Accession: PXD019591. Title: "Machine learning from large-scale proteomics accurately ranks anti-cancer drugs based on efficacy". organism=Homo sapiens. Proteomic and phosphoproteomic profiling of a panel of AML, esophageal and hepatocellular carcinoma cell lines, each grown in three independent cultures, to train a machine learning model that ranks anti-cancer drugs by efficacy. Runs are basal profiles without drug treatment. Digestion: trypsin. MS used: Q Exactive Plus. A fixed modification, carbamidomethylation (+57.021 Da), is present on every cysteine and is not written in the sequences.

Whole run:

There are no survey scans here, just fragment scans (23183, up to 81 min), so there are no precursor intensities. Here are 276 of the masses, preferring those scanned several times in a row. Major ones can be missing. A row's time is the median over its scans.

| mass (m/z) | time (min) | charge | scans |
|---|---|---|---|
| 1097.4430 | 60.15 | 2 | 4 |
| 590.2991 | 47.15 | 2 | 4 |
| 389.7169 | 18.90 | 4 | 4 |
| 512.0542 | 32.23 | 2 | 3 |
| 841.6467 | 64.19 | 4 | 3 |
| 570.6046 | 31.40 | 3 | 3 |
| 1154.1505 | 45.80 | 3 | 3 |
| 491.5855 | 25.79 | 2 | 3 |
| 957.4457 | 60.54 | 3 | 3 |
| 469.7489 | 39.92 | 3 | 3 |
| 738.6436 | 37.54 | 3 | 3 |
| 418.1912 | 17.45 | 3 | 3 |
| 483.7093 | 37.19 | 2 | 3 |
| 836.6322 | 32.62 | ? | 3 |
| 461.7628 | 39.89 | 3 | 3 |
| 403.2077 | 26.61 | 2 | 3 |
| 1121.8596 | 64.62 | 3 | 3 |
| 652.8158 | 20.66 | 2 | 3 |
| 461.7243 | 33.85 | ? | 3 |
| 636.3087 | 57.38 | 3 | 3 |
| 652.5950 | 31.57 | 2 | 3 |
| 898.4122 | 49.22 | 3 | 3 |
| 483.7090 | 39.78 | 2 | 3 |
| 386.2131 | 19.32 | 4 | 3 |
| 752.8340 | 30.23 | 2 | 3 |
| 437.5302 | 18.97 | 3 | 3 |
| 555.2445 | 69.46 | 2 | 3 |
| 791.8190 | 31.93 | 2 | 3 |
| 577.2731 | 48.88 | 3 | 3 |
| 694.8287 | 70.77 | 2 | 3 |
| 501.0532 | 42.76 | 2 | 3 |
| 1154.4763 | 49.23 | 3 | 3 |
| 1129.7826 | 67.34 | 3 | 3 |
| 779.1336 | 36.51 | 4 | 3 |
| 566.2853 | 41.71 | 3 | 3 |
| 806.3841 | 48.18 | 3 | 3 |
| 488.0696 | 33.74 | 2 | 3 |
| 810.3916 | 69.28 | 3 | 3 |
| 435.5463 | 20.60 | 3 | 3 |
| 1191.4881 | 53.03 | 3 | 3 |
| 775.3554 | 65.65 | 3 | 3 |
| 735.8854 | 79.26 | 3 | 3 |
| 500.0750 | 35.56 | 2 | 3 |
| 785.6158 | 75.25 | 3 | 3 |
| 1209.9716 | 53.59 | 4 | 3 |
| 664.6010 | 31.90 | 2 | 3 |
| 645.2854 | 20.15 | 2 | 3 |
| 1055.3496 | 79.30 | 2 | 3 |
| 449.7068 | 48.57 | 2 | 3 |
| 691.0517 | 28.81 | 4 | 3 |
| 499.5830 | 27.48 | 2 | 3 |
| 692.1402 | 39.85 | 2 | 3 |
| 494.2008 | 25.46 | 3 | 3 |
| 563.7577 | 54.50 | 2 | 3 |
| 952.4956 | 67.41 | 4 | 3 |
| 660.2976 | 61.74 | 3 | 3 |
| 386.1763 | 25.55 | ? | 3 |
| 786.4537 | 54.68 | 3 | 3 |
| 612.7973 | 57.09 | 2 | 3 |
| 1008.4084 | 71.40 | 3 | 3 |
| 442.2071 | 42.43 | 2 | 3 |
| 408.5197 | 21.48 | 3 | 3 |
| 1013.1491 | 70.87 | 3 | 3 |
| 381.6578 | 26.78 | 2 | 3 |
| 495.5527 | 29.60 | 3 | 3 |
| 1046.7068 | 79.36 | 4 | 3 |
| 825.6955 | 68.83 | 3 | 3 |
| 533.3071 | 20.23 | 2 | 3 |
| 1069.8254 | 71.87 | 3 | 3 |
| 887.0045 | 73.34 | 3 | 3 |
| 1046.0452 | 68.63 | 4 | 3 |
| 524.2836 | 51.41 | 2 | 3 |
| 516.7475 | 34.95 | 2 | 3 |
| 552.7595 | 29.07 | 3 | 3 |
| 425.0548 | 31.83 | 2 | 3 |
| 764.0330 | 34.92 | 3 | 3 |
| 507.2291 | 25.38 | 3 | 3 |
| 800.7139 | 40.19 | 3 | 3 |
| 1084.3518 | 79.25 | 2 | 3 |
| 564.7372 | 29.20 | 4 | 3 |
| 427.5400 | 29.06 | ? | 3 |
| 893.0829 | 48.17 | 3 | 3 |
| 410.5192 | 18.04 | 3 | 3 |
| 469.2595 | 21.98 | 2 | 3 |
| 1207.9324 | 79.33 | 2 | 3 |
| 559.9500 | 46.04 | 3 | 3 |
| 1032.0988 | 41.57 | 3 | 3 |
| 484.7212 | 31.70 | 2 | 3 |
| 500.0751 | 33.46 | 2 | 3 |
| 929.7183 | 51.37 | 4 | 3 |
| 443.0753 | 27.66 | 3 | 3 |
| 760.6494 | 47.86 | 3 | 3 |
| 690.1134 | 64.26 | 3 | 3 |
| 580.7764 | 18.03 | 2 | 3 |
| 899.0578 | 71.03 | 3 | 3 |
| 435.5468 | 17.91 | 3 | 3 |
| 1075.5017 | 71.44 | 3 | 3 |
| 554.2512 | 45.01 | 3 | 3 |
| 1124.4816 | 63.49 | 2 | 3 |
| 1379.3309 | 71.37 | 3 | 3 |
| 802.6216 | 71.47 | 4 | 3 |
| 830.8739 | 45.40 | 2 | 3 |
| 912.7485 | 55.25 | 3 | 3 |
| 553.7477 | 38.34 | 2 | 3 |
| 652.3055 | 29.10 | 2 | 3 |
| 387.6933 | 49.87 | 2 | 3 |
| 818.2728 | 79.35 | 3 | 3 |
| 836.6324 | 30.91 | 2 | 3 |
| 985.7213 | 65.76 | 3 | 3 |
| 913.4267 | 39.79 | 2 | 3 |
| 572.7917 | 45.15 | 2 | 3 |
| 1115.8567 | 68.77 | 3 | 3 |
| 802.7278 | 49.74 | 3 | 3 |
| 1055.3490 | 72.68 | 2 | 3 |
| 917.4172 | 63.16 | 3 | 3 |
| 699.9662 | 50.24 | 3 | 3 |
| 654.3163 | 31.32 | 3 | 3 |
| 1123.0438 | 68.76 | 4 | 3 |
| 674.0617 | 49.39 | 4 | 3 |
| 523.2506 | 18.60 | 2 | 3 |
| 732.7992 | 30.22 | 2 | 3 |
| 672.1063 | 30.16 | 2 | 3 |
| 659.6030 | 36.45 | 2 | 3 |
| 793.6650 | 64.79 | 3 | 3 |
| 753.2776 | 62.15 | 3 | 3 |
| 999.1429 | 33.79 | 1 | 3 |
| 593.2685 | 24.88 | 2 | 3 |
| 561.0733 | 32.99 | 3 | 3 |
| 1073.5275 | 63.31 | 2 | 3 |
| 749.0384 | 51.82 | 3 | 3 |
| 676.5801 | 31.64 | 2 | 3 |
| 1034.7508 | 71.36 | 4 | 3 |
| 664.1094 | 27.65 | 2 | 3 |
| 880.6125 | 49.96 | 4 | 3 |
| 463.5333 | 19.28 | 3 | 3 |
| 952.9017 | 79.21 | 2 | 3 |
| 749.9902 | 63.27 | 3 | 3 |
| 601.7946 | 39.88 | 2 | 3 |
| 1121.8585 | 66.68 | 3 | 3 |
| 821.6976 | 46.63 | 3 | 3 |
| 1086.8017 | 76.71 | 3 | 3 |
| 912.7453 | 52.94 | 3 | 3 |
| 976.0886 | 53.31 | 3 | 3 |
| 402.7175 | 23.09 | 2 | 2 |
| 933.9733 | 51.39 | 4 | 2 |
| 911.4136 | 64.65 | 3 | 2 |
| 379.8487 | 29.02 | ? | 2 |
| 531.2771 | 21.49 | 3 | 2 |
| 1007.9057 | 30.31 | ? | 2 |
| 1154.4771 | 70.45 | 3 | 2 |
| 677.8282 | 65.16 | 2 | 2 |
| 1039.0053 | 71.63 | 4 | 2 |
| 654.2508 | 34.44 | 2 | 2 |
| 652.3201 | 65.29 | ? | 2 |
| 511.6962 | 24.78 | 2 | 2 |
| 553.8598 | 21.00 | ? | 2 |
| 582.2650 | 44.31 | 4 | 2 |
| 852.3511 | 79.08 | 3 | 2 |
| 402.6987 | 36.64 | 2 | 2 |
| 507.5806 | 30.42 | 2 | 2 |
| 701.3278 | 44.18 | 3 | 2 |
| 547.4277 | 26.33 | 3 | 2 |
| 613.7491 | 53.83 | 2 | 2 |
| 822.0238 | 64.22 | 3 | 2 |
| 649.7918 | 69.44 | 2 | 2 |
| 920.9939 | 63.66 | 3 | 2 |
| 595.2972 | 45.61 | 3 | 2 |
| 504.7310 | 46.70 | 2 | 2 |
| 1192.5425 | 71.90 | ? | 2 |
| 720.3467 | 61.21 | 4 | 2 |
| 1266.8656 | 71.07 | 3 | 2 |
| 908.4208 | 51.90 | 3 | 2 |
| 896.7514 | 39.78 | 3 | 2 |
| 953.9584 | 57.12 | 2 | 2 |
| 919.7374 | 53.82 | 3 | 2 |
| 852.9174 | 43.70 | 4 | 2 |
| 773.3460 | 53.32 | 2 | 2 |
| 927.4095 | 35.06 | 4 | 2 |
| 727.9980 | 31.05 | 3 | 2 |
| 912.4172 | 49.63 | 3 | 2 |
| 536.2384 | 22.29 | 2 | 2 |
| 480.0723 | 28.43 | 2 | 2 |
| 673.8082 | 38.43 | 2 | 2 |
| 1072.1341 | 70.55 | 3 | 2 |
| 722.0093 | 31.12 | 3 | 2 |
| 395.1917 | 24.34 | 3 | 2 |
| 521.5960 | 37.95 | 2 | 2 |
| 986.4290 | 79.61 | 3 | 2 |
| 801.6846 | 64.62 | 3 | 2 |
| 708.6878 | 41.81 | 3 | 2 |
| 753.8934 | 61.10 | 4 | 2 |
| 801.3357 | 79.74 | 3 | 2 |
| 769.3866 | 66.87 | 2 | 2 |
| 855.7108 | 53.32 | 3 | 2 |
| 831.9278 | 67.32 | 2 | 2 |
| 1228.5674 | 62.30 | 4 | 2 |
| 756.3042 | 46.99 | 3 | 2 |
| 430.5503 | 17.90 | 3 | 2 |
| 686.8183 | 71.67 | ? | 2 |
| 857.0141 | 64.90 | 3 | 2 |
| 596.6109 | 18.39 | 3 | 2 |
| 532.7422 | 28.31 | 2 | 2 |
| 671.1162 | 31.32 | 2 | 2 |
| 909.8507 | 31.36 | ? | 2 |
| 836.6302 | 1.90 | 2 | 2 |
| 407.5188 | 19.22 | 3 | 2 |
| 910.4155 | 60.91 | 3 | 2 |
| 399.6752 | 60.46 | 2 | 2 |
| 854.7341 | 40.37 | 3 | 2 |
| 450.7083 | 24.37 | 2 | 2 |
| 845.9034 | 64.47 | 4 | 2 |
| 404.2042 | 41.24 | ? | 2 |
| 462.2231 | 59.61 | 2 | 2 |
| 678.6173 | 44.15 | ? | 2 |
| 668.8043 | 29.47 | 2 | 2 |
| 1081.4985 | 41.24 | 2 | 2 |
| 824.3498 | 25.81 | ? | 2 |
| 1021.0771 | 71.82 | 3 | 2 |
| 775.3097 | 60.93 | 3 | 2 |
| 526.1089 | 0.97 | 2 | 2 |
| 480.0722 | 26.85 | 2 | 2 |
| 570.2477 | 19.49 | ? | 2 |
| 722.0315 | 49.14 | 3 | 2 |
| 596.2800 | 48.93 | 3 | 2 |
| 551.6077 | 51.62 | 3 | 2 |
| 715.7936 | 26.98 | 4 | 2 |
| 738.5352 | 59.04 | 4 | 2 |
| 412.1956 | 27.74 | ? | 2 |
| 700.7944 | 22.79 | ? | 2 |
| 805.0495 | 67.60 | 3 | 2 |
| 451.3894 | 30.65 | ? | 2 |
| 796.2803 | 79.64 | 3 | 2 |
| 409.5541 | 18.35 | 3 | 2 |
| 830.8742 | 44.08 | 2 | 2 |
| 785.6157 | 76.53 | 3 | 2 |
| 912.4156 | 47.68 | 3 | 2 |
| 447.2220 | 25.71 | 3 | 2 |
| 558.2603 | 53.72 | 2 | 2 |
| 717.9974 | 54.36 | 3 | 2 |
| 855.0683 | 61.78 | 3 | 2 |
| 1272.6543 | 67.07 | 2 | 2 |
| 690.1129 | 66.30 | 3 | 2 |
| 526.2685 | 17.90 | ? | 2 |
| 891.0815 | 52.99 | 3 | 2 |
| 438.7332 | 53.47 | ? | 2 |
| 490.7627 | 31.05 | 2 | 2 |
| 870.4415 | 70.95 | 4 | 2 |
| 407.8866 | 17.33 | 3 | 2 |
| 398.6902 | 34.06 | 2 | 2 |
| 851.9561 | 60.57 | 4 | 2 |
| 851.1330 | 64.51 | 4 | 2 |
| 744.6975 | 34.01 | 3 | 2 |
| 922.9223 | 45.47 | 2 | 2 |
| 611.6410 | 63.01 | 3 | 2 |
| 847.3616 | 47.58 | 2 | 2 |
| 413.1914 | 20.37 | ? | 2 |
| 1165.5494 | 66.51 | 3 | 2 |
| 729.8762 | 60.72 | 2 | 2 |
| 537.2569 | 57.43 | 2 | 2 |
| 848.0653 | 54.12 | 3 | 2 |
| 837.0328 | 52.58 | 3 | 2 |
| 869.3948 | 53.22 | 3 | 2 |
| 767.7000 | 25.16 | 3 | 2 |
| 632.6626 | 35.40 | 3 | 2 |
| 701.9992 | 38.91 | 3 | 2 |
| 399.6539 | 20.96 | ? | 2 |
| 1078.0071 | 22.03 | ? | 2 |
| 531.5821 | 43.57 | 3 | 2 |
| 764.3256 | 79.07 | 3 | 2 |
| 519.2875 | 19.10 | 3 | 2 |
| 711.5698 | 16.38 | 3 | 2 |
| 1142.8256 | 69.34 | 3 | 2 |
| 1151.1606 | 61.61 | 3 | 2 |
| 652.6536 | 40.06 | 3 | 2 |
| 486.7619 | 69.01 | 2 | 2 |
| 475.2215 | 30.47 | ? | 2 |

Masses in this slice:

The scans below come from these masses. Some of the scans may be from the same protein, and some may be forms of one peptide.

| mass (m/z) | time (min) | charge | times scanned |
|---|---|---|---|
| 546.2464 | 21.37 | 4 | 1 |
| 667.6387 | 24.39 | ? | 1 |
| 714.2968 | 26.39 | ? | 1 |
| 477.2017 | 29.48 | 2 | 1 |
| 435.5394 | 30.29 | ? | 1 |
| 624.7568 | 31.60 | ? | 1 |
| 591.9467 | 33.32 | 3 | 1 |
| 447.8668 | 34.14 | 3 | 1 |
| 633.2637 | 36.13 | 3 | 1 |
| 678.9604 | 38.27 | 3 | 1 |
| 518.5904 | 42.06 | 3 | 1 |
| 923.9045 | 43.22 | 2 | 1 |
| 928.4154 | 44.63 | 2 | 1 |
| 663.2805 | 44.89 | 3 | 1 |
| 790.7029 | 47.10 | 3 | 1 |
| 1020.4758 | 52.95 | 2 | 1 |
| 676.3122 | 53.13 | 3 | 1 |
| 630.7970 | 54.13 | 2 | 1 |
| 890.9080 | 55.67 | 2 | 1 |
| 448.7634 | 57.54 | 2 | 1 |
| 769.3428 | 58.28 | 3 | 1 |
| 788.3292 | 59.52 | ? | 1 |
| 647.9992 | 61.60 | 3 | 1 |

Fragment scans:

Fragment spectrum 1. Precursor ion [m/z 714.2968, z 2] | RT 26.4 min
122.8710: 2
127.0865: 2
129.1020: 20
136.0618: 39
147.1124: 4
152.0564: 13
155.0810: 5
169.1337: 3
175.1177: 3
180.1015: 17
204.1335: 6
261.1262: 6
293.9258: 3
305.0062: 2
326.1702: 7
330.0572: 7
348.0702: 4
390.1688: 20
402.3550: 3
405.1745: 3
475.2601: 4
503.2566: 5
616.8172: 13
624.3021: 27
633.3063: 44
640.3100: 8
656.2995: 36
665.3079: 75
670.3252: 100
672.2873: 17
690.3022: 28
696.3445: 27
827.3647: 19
Match: LM(+15.99)ELHGEGS(+79.97)SSGK
Confidence: long shot
Competing matches: LM(+15.99)ELHGEGSSS(+79.97)GK (long shot); LM(+15.99)ELHGEGSS(+79.97)SGK (long shot)
The peaks do not settle the modification site.
Fragment matches (top candidate): y1-H2O = 129.1020, y1 = 147.1124, y2 = 204.1335, b2 = 261.1262, b3-CH4SO = 326.1702, b3 = 390.1688, a4 = 475.2601, b4 = 503.2566, b5 = 640.3100, parent-H3PO4++ = 665.3079, y8-H3PO4 = 690.3022, y9-H3PO4 = 827.3647

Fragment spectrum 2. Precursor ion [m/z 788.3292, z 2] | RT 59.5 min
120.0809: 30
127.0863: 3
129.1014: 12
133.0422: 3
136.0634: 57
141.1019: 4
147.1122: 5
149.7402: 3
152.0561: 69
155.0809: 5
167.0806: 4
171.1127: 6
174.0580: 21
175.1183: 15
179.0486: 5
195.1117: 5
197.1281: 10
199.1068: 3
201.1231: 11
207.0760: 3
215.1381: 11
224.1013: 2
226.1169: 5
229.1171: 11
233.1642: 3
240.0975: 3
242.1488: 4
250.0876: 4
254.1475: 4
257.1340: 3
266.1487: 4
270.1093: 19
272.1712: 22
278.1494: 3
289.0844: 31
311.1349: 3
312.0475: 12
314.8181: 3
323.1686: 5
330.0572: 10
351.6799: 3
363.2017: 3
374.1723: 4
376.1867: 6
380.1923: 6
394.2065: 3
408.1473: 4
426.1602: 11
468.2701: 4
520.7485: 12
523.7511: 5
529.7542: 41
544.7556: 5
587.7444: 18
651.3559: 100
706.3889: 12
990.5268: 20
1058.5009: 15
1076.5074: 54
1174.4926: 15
Match: (+42.01)-MDLPGDSS(+79.97)PPGQPR
Confidence: likely
Competing matches: (+42.01)-MDLPGDS(+79.97)SPPGQPR (long shot)
The peaks do not settle the modification site.
Fragment matches (top candidate): b1 = 174.0580, y1 = 175.1183, internal-PGD = 270.1093, y2 = 272.1712, b2 = 289.0844, a3 = 374.1723, internal-PPGQ = 380.1923, y11++ = 587.7444, y6 = 651.3559, y11-H3PO4 = 1076.5074, y11 = 1174.4926

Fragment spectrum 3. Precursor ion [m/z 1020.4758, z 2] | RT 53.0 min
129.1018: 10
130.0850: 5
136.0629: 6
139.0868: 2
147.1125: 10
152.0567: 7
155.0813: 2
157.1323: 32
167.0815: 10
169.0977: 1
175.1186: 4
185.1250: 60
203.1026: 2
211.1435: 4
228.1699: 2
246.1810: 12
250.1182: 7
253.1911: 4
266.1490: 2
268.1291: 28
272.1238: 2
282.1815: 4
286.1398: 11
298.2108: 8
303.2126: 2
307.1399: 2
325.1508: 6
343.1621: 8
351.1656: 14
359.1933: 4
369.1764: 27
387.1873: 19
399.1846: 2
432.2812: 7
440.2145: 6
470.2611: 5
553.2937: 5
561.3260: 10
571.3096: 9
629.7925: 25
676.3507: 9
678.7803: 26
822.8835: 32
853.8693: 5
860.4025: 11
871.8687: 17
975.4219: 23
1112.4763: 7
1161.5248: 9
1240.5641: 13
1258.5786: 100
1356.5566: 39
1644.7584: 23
Match: AIIPSTTPSVDS(+79.97)DDESVVK
Confidence: very likely
Fragment matches: y1-H2O = 129.1018, y1-NH3 = 130.0850, y1 = 147.1125, a2 = 157.1323, internal-TT = 203.1026, internal-IP = 211.1435, y2-H2O = 228.1699, y2 = 246.1810, internal-PST-H2O = 268.1291, internal-PST = 286.1398, b3 = 298.2108, internal-PSTT = 387.1873, internal-PSVD = 399.1846, y4 = 432.2812, y5 = 561.3260, y12-H3PO4++ = 629.7925, y6 = 676.3507, y12++ = 678.7803, y16-H3PO4++ = 822.8835, y8-H3PO4 = 860.4025, y16++ = 871.8687, y9-H3PO4 = 975.4219, y11-H3PO4 = 1161.5248, y12-H3PO4 = 1258.5786, y12 = 1356.5566, y16-H3PO4 = 1644.7584

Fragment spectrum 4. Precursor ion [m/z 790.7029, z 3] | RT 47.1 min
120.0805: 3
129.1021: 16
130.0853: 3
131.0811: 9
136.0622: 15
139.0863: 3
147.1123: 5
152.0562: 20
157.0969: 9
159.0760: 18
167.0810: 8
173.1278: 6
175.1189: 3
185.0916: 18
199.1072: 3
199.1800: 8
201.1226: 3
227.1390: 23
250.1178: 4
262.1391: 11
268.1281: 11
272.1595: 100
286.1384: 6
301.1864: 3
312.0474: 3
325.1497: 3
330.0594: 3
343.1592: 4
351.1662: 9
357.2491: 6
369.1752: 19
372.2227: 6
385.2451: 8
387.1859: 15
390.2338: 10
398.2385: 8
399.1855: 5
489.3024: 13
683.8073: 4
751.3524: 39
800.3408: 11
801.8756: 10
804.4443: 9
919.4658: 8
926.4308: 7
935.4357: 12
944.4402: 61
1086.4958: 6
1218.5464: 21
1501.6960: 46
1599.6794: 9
Match: SAIIPSTTPSVDS(+79.97)DDESVVKDK
Confidence: likely
Competing matches: SAIIPSTTPS(+79.97)VDSDDESVVKDK (long shot)
The peaks do not settle the modification site.
Fragment matches (top candidate): y1-H2O = 129.1021, y1-NH3 = 130.0853, a2 = 131.0811, y1 = 147.1123, internal-PS-CO = 157.0969, b2 = 159.0760, internal-PS-H2O = 167.0810, internal-PS = 185.0916, internal-TP = 199.1072, y2 = 262.1391, internal-PST-H2O = 268.1281, b3 = 272.1595, internal-PST = 286.1384, a4 = 357.2491, y3-H2O = 372.2227, b4 = 385.2451, internal-PSTT = 387.1859, y3 = 390.2338, internal-PSVD = 399.1855, y4 = 489.3024, y14-H3PO4++ = 751.3524, y14++ = 800.3408, y15-H3PO4++ = 801.8756, y7 = 804.4443, y8 = 919.4658, y18-H3PO4++ = 944.4402, y11-H3PO4 = 1218.5464, y14-H3PO4 = 1501.6960, y14 = 1599.6794

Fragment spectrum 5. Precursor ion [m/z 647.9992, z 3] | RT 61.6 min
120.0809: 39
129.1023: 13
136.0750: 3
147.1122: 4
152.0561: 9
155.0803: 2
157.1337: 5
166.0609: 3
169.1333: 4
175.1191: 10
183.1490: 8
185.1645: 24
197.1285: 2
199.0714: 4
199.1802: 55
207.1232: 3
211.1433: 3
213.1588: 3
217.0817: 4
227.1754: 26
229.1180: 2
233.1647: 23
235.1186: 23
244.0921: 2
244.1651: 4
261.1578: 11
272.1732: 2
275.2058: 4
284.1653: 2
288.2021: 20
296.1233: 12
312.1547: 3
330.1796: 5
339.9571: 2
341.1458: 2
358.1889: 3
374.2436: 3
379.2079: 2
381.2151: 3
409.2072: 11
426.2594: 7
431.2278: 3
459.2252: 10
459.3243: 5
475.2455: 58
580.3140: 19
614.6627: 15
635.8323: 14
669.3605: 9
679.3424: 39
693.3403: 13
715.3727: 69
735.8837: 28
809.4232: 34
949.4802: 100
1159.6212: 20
Match: LLFIS(+79.97)EPIPHPSNELR
Confidence: near certain
Fragment matches: imm(F) = 120.0809, y1 = 175.1191, internal-PI-CO = 183.1490, a2 = 199.1802, internal-PH-CO = 207.1232, internal-PI = 211.1433, b2 = 227.1754, internal-LF-CO = 233.1647, internal-PH = 235.1186, internal-NE = 244.0921, internal-LF = 261.1578, y2 = 288.2021, y6++ = 358.1889, b3 = 374.2436, y8++ = 475.2455, y10++ = 580.3140, y11-H2O++ = 635.8323, y12-H3PO4++ = 679.3424, y6 = 715.3727, y13-H3PO4++ = 735.8837, y14-H3PO4++ = 809.4232, y8 = 949.4802, y10 = 1159.6212

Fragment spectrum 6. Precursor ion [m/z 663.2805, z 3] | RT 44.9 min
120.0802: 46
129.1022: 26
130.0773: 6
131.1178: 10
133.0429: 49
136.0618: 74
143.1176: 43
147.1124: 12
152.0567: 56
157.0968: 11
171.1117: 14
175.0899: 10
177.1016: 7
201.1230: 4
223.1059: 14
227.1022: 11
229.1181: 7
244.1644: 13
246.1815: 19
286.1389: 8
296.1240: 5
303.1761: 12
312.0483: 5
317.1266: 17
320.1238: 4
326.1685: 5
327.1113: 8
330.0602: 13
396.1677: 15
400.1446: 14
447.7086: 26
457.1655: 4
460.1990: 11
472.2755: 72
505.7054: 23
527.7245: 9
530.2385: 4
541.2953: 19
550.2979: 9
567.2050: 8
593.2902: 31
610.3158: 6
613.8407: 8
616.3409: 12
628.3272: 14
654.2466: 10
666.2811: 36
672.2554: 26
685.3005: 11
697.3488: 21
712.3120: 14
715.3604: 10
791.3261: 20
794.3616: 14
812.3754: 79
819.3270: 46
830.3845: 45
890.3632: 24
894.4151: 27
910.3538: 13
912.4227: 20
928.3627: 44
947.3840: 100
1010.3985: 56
Match: TS(+79.97)ETSTMRTTDSTSGAFK
Confidence: long shot
Competing matches: T(+79.97)SETSTMRTTDSTSGAFK (long shot); TSET(+79.97)STMRTTDSTSGAFK (long shot); TSETS(+79.97)TMRTTDSTSGAFK (long shot)
The peaks do not settle the modification site.
Fragment matches (top candidate): imm(F) = 120.0802, y1-H2O = 129.1022, y1 = 147.1124, y6-NH3 = 593.2902, y6 = 610.3158, y7 = 697.3488, y8-H2O = 794.3616, y8 = 812.3754

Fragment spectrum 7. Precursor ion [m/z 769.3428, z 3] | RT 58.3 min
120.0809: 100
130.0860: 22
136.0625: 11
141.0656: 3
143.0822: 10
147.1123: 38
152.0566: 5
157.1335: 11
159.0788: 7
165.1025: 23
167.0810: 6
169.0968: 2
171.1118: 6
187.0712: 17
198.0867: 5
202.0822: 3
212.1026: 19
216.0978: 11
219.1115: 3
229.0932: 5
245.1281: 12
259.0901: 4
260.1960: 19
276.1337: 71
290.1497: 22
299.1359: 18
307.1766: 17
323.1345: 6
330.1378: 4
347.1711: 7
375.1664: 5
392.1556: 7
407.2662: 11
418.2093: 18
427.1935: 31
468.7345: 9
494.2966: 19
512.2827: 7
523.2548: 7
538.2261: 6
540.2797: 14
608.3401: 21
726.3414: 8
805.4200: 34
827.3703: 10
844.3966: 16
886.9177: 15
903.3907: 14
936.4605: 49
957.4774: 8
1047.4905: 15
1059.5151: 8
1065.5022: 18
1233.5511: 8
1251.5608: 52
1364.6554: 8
Match: AAFQPNSQIGEEMS(+79.97)QNSFIK
Confidence: near certain
Fragment matches: imm(F) = 120.0809, y1-NH3 = 130.0860, b2 = 143.0822, y1 = 147.1123, internal-IG = 171.1118, internal-GE = 187.0712, internal-SQ-H2O = 198.0867, internal-NS = 202.0822, internal-PN = 212.1026, internal-SQ = 216.0978, internal-AF = 219.1115, internal-EE = 259.0901, y2 = 260.1960, internal-FQ = 276.1337, b3 = 290.1497, internal-PNS = 299.1359, internal-NSQ = 330.1378, internal-AFQ = 347.1711, y3 = 407.2662, b4 = 418.2093, internal-QPNS = 427.1935, y8-H3PO4++ = 468.7345, y4 = 494.2966, internal-PNSQI = 540.2797, y5 = 608.3401, y7-H3PO4 = 805.4200, b8-NH3 = 827.3703, b8 = 844.3966, y7 = 903.3907, y8-H3PO4 = 936.4605, b9 = 957.4774, y9-H3PO4 = 1065.5022, y11-H3PO4 = 1251.5608, y12-H3PO4 = 1364.6554

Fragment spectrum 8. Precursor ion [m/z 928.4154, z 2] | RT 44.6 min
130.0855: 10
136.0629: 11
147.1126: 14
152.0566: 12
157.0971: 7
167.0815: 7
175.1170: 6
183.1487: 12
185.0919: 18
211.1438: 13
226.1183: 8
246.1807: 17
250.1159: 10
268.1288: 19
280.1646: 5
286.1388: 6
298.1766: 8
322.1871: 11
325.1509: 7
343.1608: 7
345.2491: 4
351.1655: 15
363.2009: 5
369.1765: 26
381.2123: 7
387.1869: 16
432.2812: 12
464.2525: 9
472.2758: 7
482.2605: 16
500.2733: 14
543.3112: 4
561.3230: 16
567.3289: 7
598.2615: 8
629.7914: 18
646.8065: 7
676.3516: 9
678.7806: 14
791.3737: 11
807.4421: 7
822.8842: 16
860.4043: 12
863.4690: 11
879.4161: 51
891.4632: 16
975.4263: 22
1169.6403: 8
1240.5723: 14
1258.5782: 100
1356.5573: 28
Relative to scan 3, this peptide measures about 184.12 Da lighter. Shared peaks include that scan's y1, y2, y4, y5, y6, y12 and y12++.
Match: IPSTTPSVDS(+79.97)DDESVVK
Confidence: very likely
Fragment matches: y1-NH3 = 130.0855, y1 = 147.1126, internal-PS-CO = 157.0971, internal-PS-H2O = 167.0815, a2 = 183.1487, internal-PS = 185.0919, b2 = 211.1438, y2 = 246.1807, internal-PST-H2O = 268.1288, b3-H2O = 280.1646, internal-PST = 286.1388, b3 = 298.1766, y3 = 345.2491, b4-H2O = 381.2123, internal-PSTT = 387.1869, y4 = 432.2812, a5 = 472.2758, b5-H2O = 482.2605, b5 = 500.2733, y5-H2O = 543.3112, y5 = 561.3230, y12-H3PO4++ = 629.7914, y6 = 676.3516, y12++ = 678.7806, y7 = 791.3737, y16-H3PO4++ = 822.8842, y8-H3PO4 = 860.4043, parent-H3PO4++ = 879.4161, y9-H3PO4 = 975.4263, y12-H3PO4 = 1258.5782, y12 = 1356.5573

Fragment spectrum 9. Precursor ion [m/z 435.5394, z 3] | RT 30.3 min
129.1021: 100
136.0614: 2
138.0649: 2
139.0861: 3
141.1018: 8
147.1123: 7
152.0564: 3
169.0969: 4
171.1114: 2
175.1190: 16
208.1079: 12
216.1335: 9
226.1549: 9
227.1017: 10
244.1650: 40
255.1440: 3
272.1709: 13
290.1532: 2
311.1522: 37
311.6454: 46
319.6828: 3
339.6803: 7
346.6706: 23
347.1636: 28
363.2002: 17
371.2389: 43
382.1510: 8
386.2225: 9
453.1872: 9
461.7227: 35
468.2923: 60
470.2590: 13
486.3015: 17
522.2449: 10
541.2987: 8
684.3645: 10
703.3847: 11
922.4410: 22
Match: SKPS(+79.97)FHAPEPK
Confidence: likely
Competing matches: S(+79.97)KPSFHAPEPK (long shot)
The peaks do not settle the modification site.
Fragment matches (top candidate): y1-H2O = 129.1021, y1 = 147.1123, b2 = 216.1335, y2-H2O = 226.1549, y2 = 244.1650, y6++ = 339.6803, y4 = 470.2590, y5 = 541.2987

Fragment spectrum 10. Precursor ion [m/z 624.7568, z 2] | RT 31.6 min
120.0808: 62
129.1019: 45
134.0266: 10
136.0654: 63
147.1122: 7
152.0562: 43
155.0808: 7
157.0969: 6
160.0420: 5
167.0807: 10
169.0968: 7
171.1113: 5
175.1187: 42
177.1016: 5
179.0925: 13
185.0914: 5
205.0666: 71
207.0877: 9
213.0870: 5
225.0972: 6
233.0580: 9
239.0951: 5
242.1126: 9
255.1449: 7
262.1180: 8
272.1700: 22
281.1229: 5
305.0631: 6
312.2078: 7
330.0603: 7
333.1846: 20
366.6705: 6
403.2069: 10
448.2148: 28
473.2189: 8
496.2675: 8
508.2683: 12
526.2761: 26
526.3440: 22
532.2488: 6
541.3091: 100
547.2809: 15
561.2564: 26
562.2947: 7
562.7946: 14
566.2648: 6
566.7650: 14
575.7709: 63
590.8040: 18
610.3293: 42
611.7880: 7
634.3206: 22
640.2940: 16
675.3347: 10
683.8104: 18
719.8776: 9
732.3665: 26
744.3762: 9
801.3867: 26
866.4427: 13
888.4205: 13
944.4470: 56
Match: S(+79.97)HPDVTEPMR
Confidence: very likely
Fragment matches: y1 = 175.1187, b2-H3PO4 = 207.0877, b2 = 305.0631, y3 = 403.2069, y4 = 532.2488, parent-H3PO4++ = 575.7709, y6 = 732.3665, y8 = 944.4470

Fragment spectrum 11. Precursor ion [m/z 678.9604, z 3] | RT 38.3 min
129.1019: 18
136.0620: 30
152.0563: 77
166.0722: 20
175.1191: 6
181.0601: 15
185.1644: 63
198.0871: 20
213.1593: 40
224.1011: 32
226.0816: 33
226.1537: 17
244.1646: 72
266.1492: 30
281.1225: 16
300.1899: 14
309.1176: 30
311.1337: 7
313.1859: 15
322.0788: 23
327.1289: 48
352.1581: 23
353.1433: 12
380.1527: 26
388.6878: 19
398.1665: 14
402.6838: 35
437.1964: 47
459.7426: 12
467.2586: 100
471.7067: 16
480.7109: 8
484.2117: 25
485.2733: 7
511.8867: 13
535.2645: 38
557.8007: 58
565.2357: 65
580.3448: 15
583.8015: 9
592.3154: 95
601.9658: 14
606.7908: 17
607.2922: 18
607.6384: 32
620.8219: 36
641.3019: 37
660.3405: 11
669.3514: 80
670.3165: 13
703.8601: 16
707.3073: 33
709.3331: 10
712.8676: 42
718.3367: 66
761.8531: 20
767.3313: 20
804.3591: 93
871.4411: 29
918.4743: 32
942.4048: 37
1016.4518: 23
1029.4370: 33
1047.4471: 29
Match: QNTASPGS(+79.97)PVNSHLPGS(+79.97)PK
Confidence: near certain
Fragment matches: y1-H2O = 129.1019, b2-NH3 = 226.0816, y2-H2O = 226.1537, y2 = 244.1646, y3-H3PO4 = 313.1859, internal-PGS(+79.97) = 322.0788, b3-NH3 = 327.1289, b4-NH3 = 398.1665, y9-H3PO4++ = 459.7426, y5-H3PO4 = 467.2586, b5-H2O = 484.2117, y11-H3PO4++ = 557.8007, y5 = 565.2357, y6-H3PO4 = 580.3448, y11++ = 606.7908, y11++ isotope = 607.2922, y12-H3PO4++ = 641.3019, y14-H3PO4++ = 718.3367, y15-H3PO4++ = 761.8531, y14++ = 767.3313, y9-H3PO4 = 918.4743, y9 = 1016.4518

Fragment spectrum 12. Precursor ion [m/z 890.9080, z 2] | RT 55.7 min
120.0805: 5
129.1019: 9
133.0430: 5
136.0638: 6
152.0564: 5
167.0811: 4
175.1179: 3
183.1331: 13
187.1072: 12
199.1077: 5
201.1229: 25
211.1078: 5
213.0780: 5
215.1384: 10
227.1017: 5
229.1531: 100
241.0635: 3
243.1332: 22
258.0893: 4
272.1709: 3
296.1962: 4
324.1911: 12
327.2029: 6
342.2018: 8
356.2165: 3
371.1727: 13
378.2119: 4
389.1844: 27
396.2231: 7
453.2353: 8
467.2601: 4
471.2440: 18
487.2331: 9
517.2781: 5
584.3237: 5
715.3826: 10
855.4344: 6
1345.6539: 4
Match: EVIEIEDAS(+79.97)PTKCPI
Confidence: near certain
Fragment matches: imm(C(cam)) = 133.0430, internal-PT = 199.1077, a2 = 201.1229, b2-H2O = 211.1078, internal-IE-CO = 215.1384, y2 = 229.1531, internal-IE = 243.1332, internal-CP = 258.0893, b3-H2O = 324.1911, internal-PTK = 327.2029, b3 = 342.2018, internal-IEI = 356.2165, y3-H2O = 371.1727, y3 = 389.1844, b4-H2O = 453.2353, b4 = 471.2440, internal-PTKC = 487.2331, y4 = 517.2781, b5 = 584.3237, y6 = 715.3826, y8-H3PO4 = 855.4344

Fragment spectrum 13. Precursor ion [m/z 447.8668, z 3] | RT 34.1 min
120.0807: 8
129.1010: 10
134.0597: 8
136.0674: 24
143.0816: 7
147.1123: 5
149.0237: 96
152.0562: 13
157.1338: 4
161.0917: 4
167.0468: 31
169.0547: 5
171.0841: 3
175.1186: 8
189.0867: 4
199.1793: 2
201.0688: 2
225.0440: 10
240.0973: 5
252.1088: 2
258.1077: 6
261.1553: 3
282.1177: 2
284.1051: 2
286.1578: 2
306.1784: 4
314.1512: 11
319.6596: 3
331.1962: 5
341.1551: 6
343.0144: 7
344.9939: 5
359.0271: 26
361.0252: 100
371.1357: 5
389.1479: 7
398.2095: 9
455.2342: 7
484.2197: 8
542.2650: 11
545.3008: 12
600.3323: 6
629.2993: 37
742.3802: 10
Match: STS(+79.97)MLISSGHNK
Confidence: likely
Competing matches: S(+79.97)TSMLISSGHNK (long shot); ST(+79.97)SMLISSGHNK (long shot)
The peaks do not settle the modification site.
Fragment matches (top candidate): y1-H2O = 129.1010, y1 = 147.1123, a2 = 161.0917, b2 = 189.0867, b3-H3PO4 = 258.1077, y2 = 261.1553, b4-H3PO4 = 389.1479, y3 = 398.2095, y4 = 455.2342, y5 = 542.2650, y6 = 629.2993, y7 = 742.3802

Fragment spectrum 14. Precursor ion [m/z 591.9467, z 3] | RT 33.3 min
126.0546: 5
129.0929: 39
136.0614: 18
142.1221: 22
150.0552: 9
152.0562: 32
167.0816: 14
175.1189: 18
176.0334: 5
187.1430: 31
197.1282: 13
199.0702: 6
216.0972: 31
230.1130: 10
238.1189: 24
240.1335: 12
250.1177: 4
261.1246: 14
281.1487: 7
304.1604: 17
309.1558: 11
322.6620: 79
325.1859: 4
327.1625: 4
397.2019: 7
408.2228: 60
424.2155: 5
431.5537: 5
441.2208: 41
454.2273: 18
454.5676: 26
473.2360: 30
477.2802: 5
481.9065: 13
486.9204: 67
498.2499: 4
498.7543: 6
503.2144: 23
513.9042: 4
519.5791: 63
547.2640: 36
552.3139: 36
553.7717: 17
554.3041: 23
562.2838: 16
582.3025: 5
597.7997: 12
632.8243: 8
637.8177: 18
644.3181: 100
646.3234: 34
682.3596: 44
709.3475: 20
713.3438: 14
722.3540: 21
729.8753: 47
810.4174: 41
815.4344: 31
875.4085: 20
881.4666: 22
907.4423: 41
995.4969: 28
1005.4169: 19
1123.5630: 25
Match: LTTS(+79.97)PAQNAQQLHER
Confidence: toss-up
Competing matches: LT(+79.97)TSPAQNAQQLHER (toss-up); LTT(+79.97)SPAQNAQQLHER (long shot)
The peaks do not settle the modification site.
Fragment matches (top candidate): y1 = 175.1189, a2 = 187.1430, b2-H2O = 197.1282, y2 = 304.1604, y6-NH3++ = 397.2019, y3 = 441.2208, y8++ = 498.2499, y9-NH3++ = 553.7717, y4 = 554.3041, y9++ = 562.2838, y10++ = 597.7997, y11-NH3++ = 637.8177, y11++ = 646.3234, y5 = 682.3596, y6 = 810.4174, y7 = 881.4666, y8 = 995.4969, y9 = 1123.5630

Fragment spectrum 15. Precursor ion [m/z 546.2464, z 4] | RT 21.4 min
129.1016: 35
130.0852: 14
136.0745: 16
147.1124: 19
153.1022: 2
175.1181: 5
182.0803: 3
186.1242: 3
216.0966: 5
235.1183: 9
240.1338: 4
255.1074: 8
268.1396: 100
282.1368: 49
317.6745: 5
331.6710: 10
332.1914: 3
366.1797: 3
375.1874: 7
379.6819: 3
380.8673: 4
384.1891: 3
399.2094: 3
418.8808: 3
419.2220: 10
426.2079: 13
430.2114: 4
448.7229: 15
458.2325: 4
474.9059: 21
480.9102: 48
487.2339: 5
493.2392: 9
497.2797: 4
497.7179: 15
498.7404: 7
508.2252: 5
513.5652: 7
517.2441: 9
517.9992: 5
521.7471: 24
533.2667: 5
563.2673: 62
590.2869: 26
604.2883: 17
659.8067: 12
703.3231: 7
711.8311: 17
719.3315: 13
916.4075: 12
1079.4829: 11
Match: DRPGHVSQKYS(+79.97)QEGNSGQK
Confidence: very likely
Competing matches: DRPGHVS(+79.97)QKYSQEGNSGQK (long shot)
The peaks do not settle the modification site.
Fragment matches (top candidate): y1-H2O = 129.1016, y1-NH3 = 130.0852, imm(Y) = 136.0745, y1 = 147.1124, internal-SQ = 216.0966, b2-NH3 = 255.1074, b5++ = 282.1368, b6++ = 331.6710, y3 = 332.1914, b7-H2O++ = 366.1797, b7++ = 375.1874, y4 = 419.2220, b4 = 426.2079, b8-H2O++ = 430.2114, parent-H3PO4++++ = 521.7471, y5 = 533.2667, b5 = 563.2673, y6 = 590.2869, y11-H3PO4++ = 604.2883, y13-H3PO4++ = 711.8311, y7 = 719.3315, y9-H3PO4 = 916.4075

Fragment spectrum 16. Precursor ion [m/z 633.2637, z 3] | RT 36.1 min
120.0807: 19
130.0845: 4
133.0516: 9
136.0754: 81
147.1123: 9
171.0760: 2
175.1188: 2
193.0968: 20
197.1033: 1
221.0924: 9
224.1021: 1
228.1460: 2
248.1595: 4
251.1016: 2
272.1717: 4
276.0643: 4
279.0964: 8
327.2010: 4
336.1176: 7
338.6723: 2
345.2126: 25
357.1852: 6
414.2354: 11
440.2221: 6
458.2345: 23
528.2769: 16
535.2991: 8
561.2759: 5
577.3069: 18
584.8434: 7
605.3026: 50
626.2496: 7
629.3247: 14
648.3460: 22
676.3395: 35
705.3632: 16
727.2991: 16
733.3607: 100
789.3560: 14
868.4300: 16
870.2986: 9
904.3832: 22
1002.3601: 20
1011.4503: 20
Match: RAETFAGYDCTNS(+79.97)PTK
Confidence: near certain
Fragment matches: imm(F) = 120.0807, y1-NH3 = 130.0845, imm(Y) = 136.0754, y1 = 147.1123, internal-GY-CO = 193.0968, internal-GY = 221.0924, b2 = 228.1460, y2 = 248.1595, internal-YD-CO = 251.1016, internal-DC = 276.0643, internal-YD = 279.0964, y3-H2O = 327.2010, internal-GYD = 336.1176, b6++ = 338.6723, y3 = 345.2126, b3 = 357.1852, y4-H3PO4 = 414.2354, b4-H2O = 440.2221, b4 = 458.2345, y5-H3PO4 = 528.2769, a5 = 577.3069, b5 = 605.3026, y5 = 626.2496, y6-H3PO4 = 629.3247, a6 = 648.3460, b6 = 676.3395, a7 = 705.3632, y6 = 727.2991, b7 = 733.3607, y7-H3PO4 = 789.3560, y7-NH3 = 870.2986, y8-H3PO4 = 904.3832, y8 = 1002.3601, b9 = 1011.4503

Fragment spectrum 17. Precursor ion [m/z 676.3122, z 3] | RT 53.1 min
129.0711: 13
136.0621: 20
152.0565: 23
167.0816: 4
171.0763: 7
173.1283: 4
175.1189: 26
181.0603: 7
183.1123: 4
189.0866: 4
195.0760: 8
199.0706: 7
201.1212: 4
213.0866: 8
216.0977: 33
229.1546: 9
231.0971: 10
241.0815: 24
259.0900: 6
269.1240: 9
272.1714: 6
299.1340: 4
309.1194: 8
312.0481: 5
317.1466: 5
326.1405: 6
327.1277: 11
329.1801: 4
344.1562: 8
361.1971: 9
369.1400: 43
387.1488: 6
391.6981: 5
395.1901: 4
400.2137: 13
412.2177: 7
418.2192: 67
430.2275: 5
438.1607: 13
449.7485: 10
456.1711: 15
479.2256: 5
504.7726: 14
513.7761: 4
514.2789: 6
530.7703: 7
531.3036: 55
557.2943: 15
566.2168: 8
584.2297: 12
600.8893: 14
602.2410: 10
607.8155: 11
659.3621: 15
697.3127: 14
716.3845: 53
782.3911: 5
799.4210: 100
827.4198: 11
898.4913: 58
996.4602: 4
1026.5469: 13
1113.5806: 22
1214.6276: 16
Match: EEQSQITSQVT(+79.97)GQIGWR
Confidence: near certain
Fragment matches: internal-TS-H2O = 171.0763, y1 = 175.1189, internal-TS = 189.0866, internal-QS = 216.0977, a2 = 231.0971, b2-H2O = 241.0815, b2 = 259.0900, internal-TSQ-H2O = 299.1340, internal-TSQ = 317.1466, internal-SQI = 329.1801, internal-QSQ = 344.1562, y2 = 361.1971, b3-H2O = 369.1400, b3 = 387.1488, y7-H3PO4++ = 400.2137, y3 = 418.2192, internal-SQIT = 430.2275, y8-H3PO4++ = 449.7485, b4-H2O = 456.1711, y9-H3PO4++ = 513.7761, y4-NH3 = 514.2789, y4 = 531.3036, y10-H3PO4++ = 557.2943, b5-H2O = 584.2297, b5 = 602.2410, y11-H3PO4++ = 607.8155, y5 = 659.3621, b6-H2O = 697.3127, y6 = 716.3845, y7-H3PO4 = 799.4210, y8-H3PO4 = 898.4913, y8 = 996.4602, y9-H3PO4 = 1026.5469, y10-H3PO4 = 1113.5806, y11-H3PO4 = 1214.6276

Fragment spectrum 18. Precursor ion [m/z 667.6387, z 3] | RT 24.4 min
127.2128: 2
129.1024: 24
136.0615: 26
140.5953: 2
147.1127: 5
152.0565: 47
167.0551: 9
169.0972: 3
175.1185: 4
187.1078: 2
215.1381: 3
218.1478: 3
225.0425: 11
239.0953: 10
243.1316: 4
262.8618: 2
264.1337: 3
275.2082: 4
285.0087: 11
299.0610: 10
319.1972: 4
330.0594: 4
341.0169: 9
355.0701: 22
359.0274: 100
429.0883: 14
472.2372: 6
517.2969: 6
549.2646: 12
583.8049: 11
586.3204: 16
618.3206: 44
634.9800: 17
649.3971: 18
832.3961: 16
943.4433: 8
Match: KSHSS(+79.97)PSLHQDEAPTTAK
Confidence: toss-up
Competing matches: KSHS(+79.97)SPSLHQDEAPTTAK (long shot); KSHSSPS(+79.97)LHQDEAPTTAK (long shot); KS(+79.97)HSSPSLHQDEAPTTAK (long shot)
The peaks do not settle the modification site.
Fragment matches (top candidate): y1-H2O = 129.1024, y1 = 147.1127, y2 = 218.1478, y3 = 319.1972, b9-H3PO4++ = 472.2372, y5 = 517.2969, y10++ = 549.2646, parent-H3PO4+++ = 634.9800, y8 = 832.3961, y9-NH3 = 943.4433

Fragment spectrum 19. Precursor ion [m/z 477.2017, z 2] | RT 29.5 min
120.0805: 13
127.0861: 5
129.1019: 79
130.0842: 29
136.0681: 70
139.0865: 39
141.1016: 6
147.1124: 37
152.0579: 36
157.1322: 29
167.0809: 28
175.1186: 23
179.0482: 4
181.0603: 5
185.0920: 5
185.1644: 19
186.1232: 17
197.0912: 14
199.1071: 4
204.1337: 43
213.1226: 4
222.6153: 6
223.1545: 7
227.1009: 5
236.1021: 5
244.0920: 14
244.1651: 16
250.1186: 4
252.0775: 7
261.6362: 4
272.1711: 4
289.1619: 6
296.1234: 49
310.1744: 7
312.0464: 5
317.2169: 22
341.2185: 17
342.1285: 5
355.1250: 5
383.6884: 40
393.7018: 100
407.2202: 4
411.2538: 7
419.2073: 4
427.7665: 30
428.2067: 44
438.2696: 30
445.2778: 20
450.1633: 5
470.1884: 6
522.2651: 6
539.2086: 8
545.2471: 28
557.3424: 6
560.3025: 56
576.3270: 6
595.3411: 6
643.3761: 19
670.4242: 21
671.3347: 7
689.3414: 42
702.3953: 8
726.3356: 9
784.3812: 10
Match: S(+79.97)PEDQLGK
Confidence: near certain
Fragment matches: y1-H2O = 129.1019, y1-NH3 = 130.0842, y1 = 147.1124, b2-H3PO4 = 167.0809, y2-H2O = 186.1232, y2 = 204.1337, b3-H3PO4 = 296.1234, y3 = 317.2169, internal-PED = 342.1285, y7++ = 393.7018, y4 = 445.2778, internal-PEDQ = 470.1884, b5-H3PO4 = 539.2086, y5 = 560.3025, y6-H2O = 671.3347, y6 = 689.3414

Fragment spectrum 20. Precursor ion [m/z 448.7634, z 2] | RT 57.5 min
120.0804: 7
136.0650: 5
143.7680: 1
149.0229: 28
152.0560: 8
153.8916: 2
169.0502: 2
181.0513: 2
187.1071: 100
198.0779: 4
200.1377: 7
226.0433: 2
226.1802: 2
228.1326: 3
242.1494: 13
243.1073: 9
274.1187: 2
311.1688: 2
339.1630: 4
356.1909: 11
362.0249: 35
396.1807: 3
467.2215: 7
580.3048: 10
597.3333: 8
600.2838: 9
Match: unidentified

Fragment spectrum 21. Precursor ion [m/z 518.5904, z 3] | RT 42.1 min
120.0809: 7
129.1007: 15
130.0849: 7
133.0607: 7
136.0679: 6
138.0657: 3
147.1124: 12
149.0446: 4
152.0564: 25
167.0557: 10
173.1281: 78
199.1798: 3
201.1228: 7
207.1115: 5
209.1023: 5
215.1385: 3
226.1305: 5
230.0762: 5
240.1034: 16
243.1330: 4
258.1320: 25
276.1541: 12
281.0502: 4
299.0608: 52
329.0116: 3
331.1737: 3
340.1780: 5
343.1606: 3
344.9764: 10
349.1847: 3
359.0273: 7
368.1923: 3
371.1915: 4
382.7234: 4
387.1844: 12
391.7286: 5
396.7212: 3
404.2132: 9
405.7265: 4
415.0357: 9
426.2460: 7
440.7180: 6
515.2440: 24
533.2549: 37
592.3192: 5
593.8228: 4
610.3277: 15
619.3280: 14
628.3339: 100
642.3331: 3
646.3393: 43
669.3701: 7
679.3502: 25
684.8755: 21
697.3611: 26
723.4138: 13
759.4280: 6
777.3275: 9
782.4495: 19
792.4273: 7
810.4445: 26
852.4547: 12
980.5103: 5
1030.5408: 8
Match: SLS(+79.97)RPSSLIEQEK
Confidence: near certain
Fragment matches: y1-H2O = 129.1007, y1-NH3 = 130.0849, y1 = 147.1124, a2 = 173.1281, b2 = 201.1228, internal-IE-CO = 215.1385, internal-IE = 243.1330, y2 = 276.1541, b7-H3PO4++ = 349.1847, internal-IEQ = 371.1915, y3-NH3 = 387.1844, y3 = 404.2132, b8-H3PO4++ = 405.7265, b4-H3PO4 = 426.2460, y4-H2O = 515.2440, y4 = 533.2549, y10++ = 593.8228, b6-H3PO4 = 610.3277, y5-H2O = 628.3339, y5 = 646.3393, y12-H3PO4++ = 684.8755, b7-H3PO4 = 697.3611, y6 = 759.4280, b7-H2O = 777.3275, b8-H3PO4 = 810.4445, y9 = 1030.5408

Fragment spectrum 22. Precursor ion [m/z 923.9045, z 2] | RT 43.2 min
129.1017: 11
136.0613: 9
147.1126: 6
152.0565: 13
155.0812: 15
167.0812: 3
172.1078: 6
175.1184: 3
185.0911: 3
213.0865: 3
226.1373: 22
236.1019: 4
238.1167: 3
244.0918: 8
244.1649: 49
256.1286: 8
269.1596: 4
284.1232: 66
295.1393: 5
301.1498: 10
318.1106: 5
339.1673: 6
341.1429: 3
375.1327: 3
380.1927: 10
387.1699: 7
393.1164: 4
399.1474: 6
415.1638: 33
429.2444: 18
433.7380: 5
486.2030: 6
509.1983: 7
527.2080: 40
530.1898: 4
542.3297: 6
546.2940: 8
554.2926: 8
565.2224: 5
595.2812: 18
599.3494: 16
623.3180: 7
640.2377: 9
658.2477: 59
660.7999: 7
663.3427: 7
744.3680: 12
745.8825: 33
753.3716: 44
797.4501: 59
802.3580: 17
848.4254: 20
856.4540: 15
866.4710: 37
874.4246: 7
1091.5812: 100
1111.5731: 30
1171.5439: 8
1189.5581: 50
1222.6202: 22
Match: AGDPGEMPQS(+79.97)PTGLGQPK
Confidence: near certain
Fragment matches: y1-H2O = 129.1017, y1 = 147.1126, internal-PG = 155.0812, internal-DP-CO = 185.0911, internal-DP = 213.0865, internal-PTG-H2O = 238.1167, b3 = 244.0918, y2 = 244.1649, internal-PTG = 256.1286, internal-PGE = 284.1232, internal-GEM = 318.1106, b4 = 341.1429, internal-PQS(+79.97) = 393.1164, internal-DPGE = 399.1474, internal-PGEM = 415.1638, y4 = 429.2444, y9-H3PO4++ = 433.7380, internal-EMPQ = 486.2030, b6-H2O = 509.1983, b6 = 527.2080, y5 = 542.3297, y11-H3PO4++ = 546.2940, internal-PTGLGQ = 554.2926, y11++ = 595.2812, y6 = 599.3494, b7-H2O = 640.2377, b7 = 658.2477, y12++ = 660.7999, y15-H3PO4++ = 753.3716, y8 = 797.4501, y15++ = 802.3580, y9-H3PO4 = 866.4710, y11-H3PO4 = 1091.5812, y11-H2O = 1171.5439, y11 = 1189.5581, y12-H3PO4 = 1222.6202

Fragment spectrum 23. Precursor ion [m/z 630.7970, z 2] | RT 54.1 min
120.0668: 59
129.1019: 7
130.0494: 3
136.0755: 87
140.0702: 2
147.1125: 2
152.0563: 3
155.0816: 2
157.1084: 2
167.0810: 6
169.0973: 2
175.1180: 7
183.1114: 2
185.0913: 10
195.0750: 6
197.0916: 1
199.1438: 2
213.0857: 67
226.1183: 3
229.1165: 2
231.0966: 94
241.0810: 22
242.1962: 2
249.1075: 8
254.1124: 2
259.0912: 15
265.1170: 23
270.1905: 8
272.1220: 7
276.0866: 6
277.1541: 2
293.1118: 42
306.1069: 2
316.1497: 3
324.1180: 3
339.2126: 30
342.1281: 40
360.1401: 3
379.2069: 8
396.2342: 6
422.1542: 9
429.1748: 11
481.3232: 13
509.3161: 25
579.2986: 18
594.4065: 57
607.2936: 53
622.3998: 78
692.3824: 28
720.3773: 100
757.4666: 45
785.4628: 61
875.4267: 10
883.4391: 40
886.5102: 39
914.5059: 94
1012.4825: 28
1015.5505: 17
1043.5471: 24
Match: RIS(+79.97)GLIYEET
Confidence: near certain
Fragment matches: y1 = 120.0668, imm(Y) = 136.0755, y2-H2O = 231.0966, internal-EE-H2O = 241.0810, a2 = 242.1962, y2 = 249.1075, internal-EE = 259.0912, internal-YE-CO = 265.1170, b2 = 270.1905, internal-IY = 277.1541, internal-YE = 293.1118, b3-H3PO4 = 339.2126, y3-H2O = 360.1401, b4-H3PO4 = 396.2342, internal-YEE = 422.1542, b5-H3PO4 = 509.3161, a5 = 579.2986, b5 = 607.2936, b6-H3PO4 = 622.3998, a6 = 692.3824, b6 = 720.3773, b7-H3PO4 = 785.4628, b7 = 883.4391, b8-H3PO4 = 914.5059, b8 = 1012.4825, b9-H3PO4 = 1043.5471

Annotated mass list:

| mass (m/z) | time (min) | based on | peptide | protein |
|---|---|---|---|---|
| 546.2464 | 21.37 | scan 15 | DRPGHVSQKYS(+79.97)QEGNSGQK (site uncertain) | RBM12B |
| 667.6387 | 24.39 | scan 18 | KSHSS(+79.97)PSLHQDEAPTTAK (site uncertain) | PSD4 |
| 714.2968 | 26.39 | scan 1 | LM(+15.99)ELHGEGS(+79.97)SSGK (site uncertain) | RPS3A |
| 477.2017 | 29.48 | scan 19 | S(+79.97)PEDQLGK | TASOR |
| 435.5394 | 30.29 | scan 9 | SKPS(+79.97)FHAPEPK (site uncertain) | MAP4K4 |
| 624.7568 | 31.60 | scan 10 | S(+79.97)HPDVTEPMR | RALGAPA2 |
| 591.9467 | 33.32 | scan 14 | LTTS(+79.97)PAQNAQQLHER (site uncertain) | ELMO1 |
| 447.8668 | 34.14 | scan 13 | STS(+79.97)MLISSGHNK (site uncertain) | DMXL1 |
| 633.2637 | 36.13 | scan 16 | RAETFAGYDCTNS(+79.97)PTK | ARHGEF18 |
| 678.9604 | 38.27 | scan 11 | QNTASPGS(+79.97)PVNSHLPGS(+79.97)PK | PSD4 |
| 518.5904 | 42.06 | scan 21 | SLS(+79.97)RPSSLIEQEK | AKAP13 |
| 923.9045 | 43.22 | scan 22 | AGDPGEMPQS(+79.97)PTGLGQPK | BAZ2A |
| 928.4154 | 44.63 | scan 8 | IPSTTPSVDS(+79.97)DDESVVK | RAB11FIP1 |
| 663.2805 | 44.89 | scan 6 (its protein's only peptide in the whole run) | TS(+79.97)ETSTMRTTDSTSGAFK (only a guess) | CEP126, if the peptide is right (rests on one peptide) |
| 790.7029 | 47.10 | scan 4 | SAIIPSTTPSVDS(+79.97)DDESVVKDK (site uncertain) | RAB11FIP1 |
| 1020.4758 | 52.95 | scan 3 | AIIPSTTPSVDS(+79.97)DDESVVK | RAB11FIP1 |
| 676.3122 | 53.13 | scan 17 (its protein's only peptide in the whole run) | EEQSQITSQVT(+79.97)GQIGWR | AP2M1 (rests on one peptide) |
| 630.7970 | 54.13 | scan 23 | RIS(+79.97)GLIYEET | H4C1 |
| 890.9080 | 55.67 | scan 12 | EVIEIEDAS(+79.97)PTKCPI | ATRX |
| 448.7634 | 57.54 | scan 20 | unknown | - |
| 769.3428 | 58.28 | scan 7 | AAFQPNSQIGEEMS(+79.97)QNSFIK | ACIN1 |
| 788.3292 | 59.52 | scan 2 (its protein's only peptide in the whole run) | (+42.01)-MDLPGDSS(+79.97)PPGQPR (site uncertain) | PRR14 (rests on one peptide) |
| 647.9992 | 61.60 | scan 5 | LLFIS(+79.97)EPIPHPSNELR | DBF4 |

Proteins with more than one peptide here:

- Scans 3, 4 and 8: 3 peptides of Rab11 family-interacting protein 1 (RAB11FIP1, Q6WKZ4). These scans cover residues 190-211 of its 1283 residues.
- Scans 11 and 18: 2 peptides of PH and SEC7 domain-containing protein 4 (PSD4, Q8NDX1). These scans cover residues 127-145 and 1016-1033 of its 1056 residues.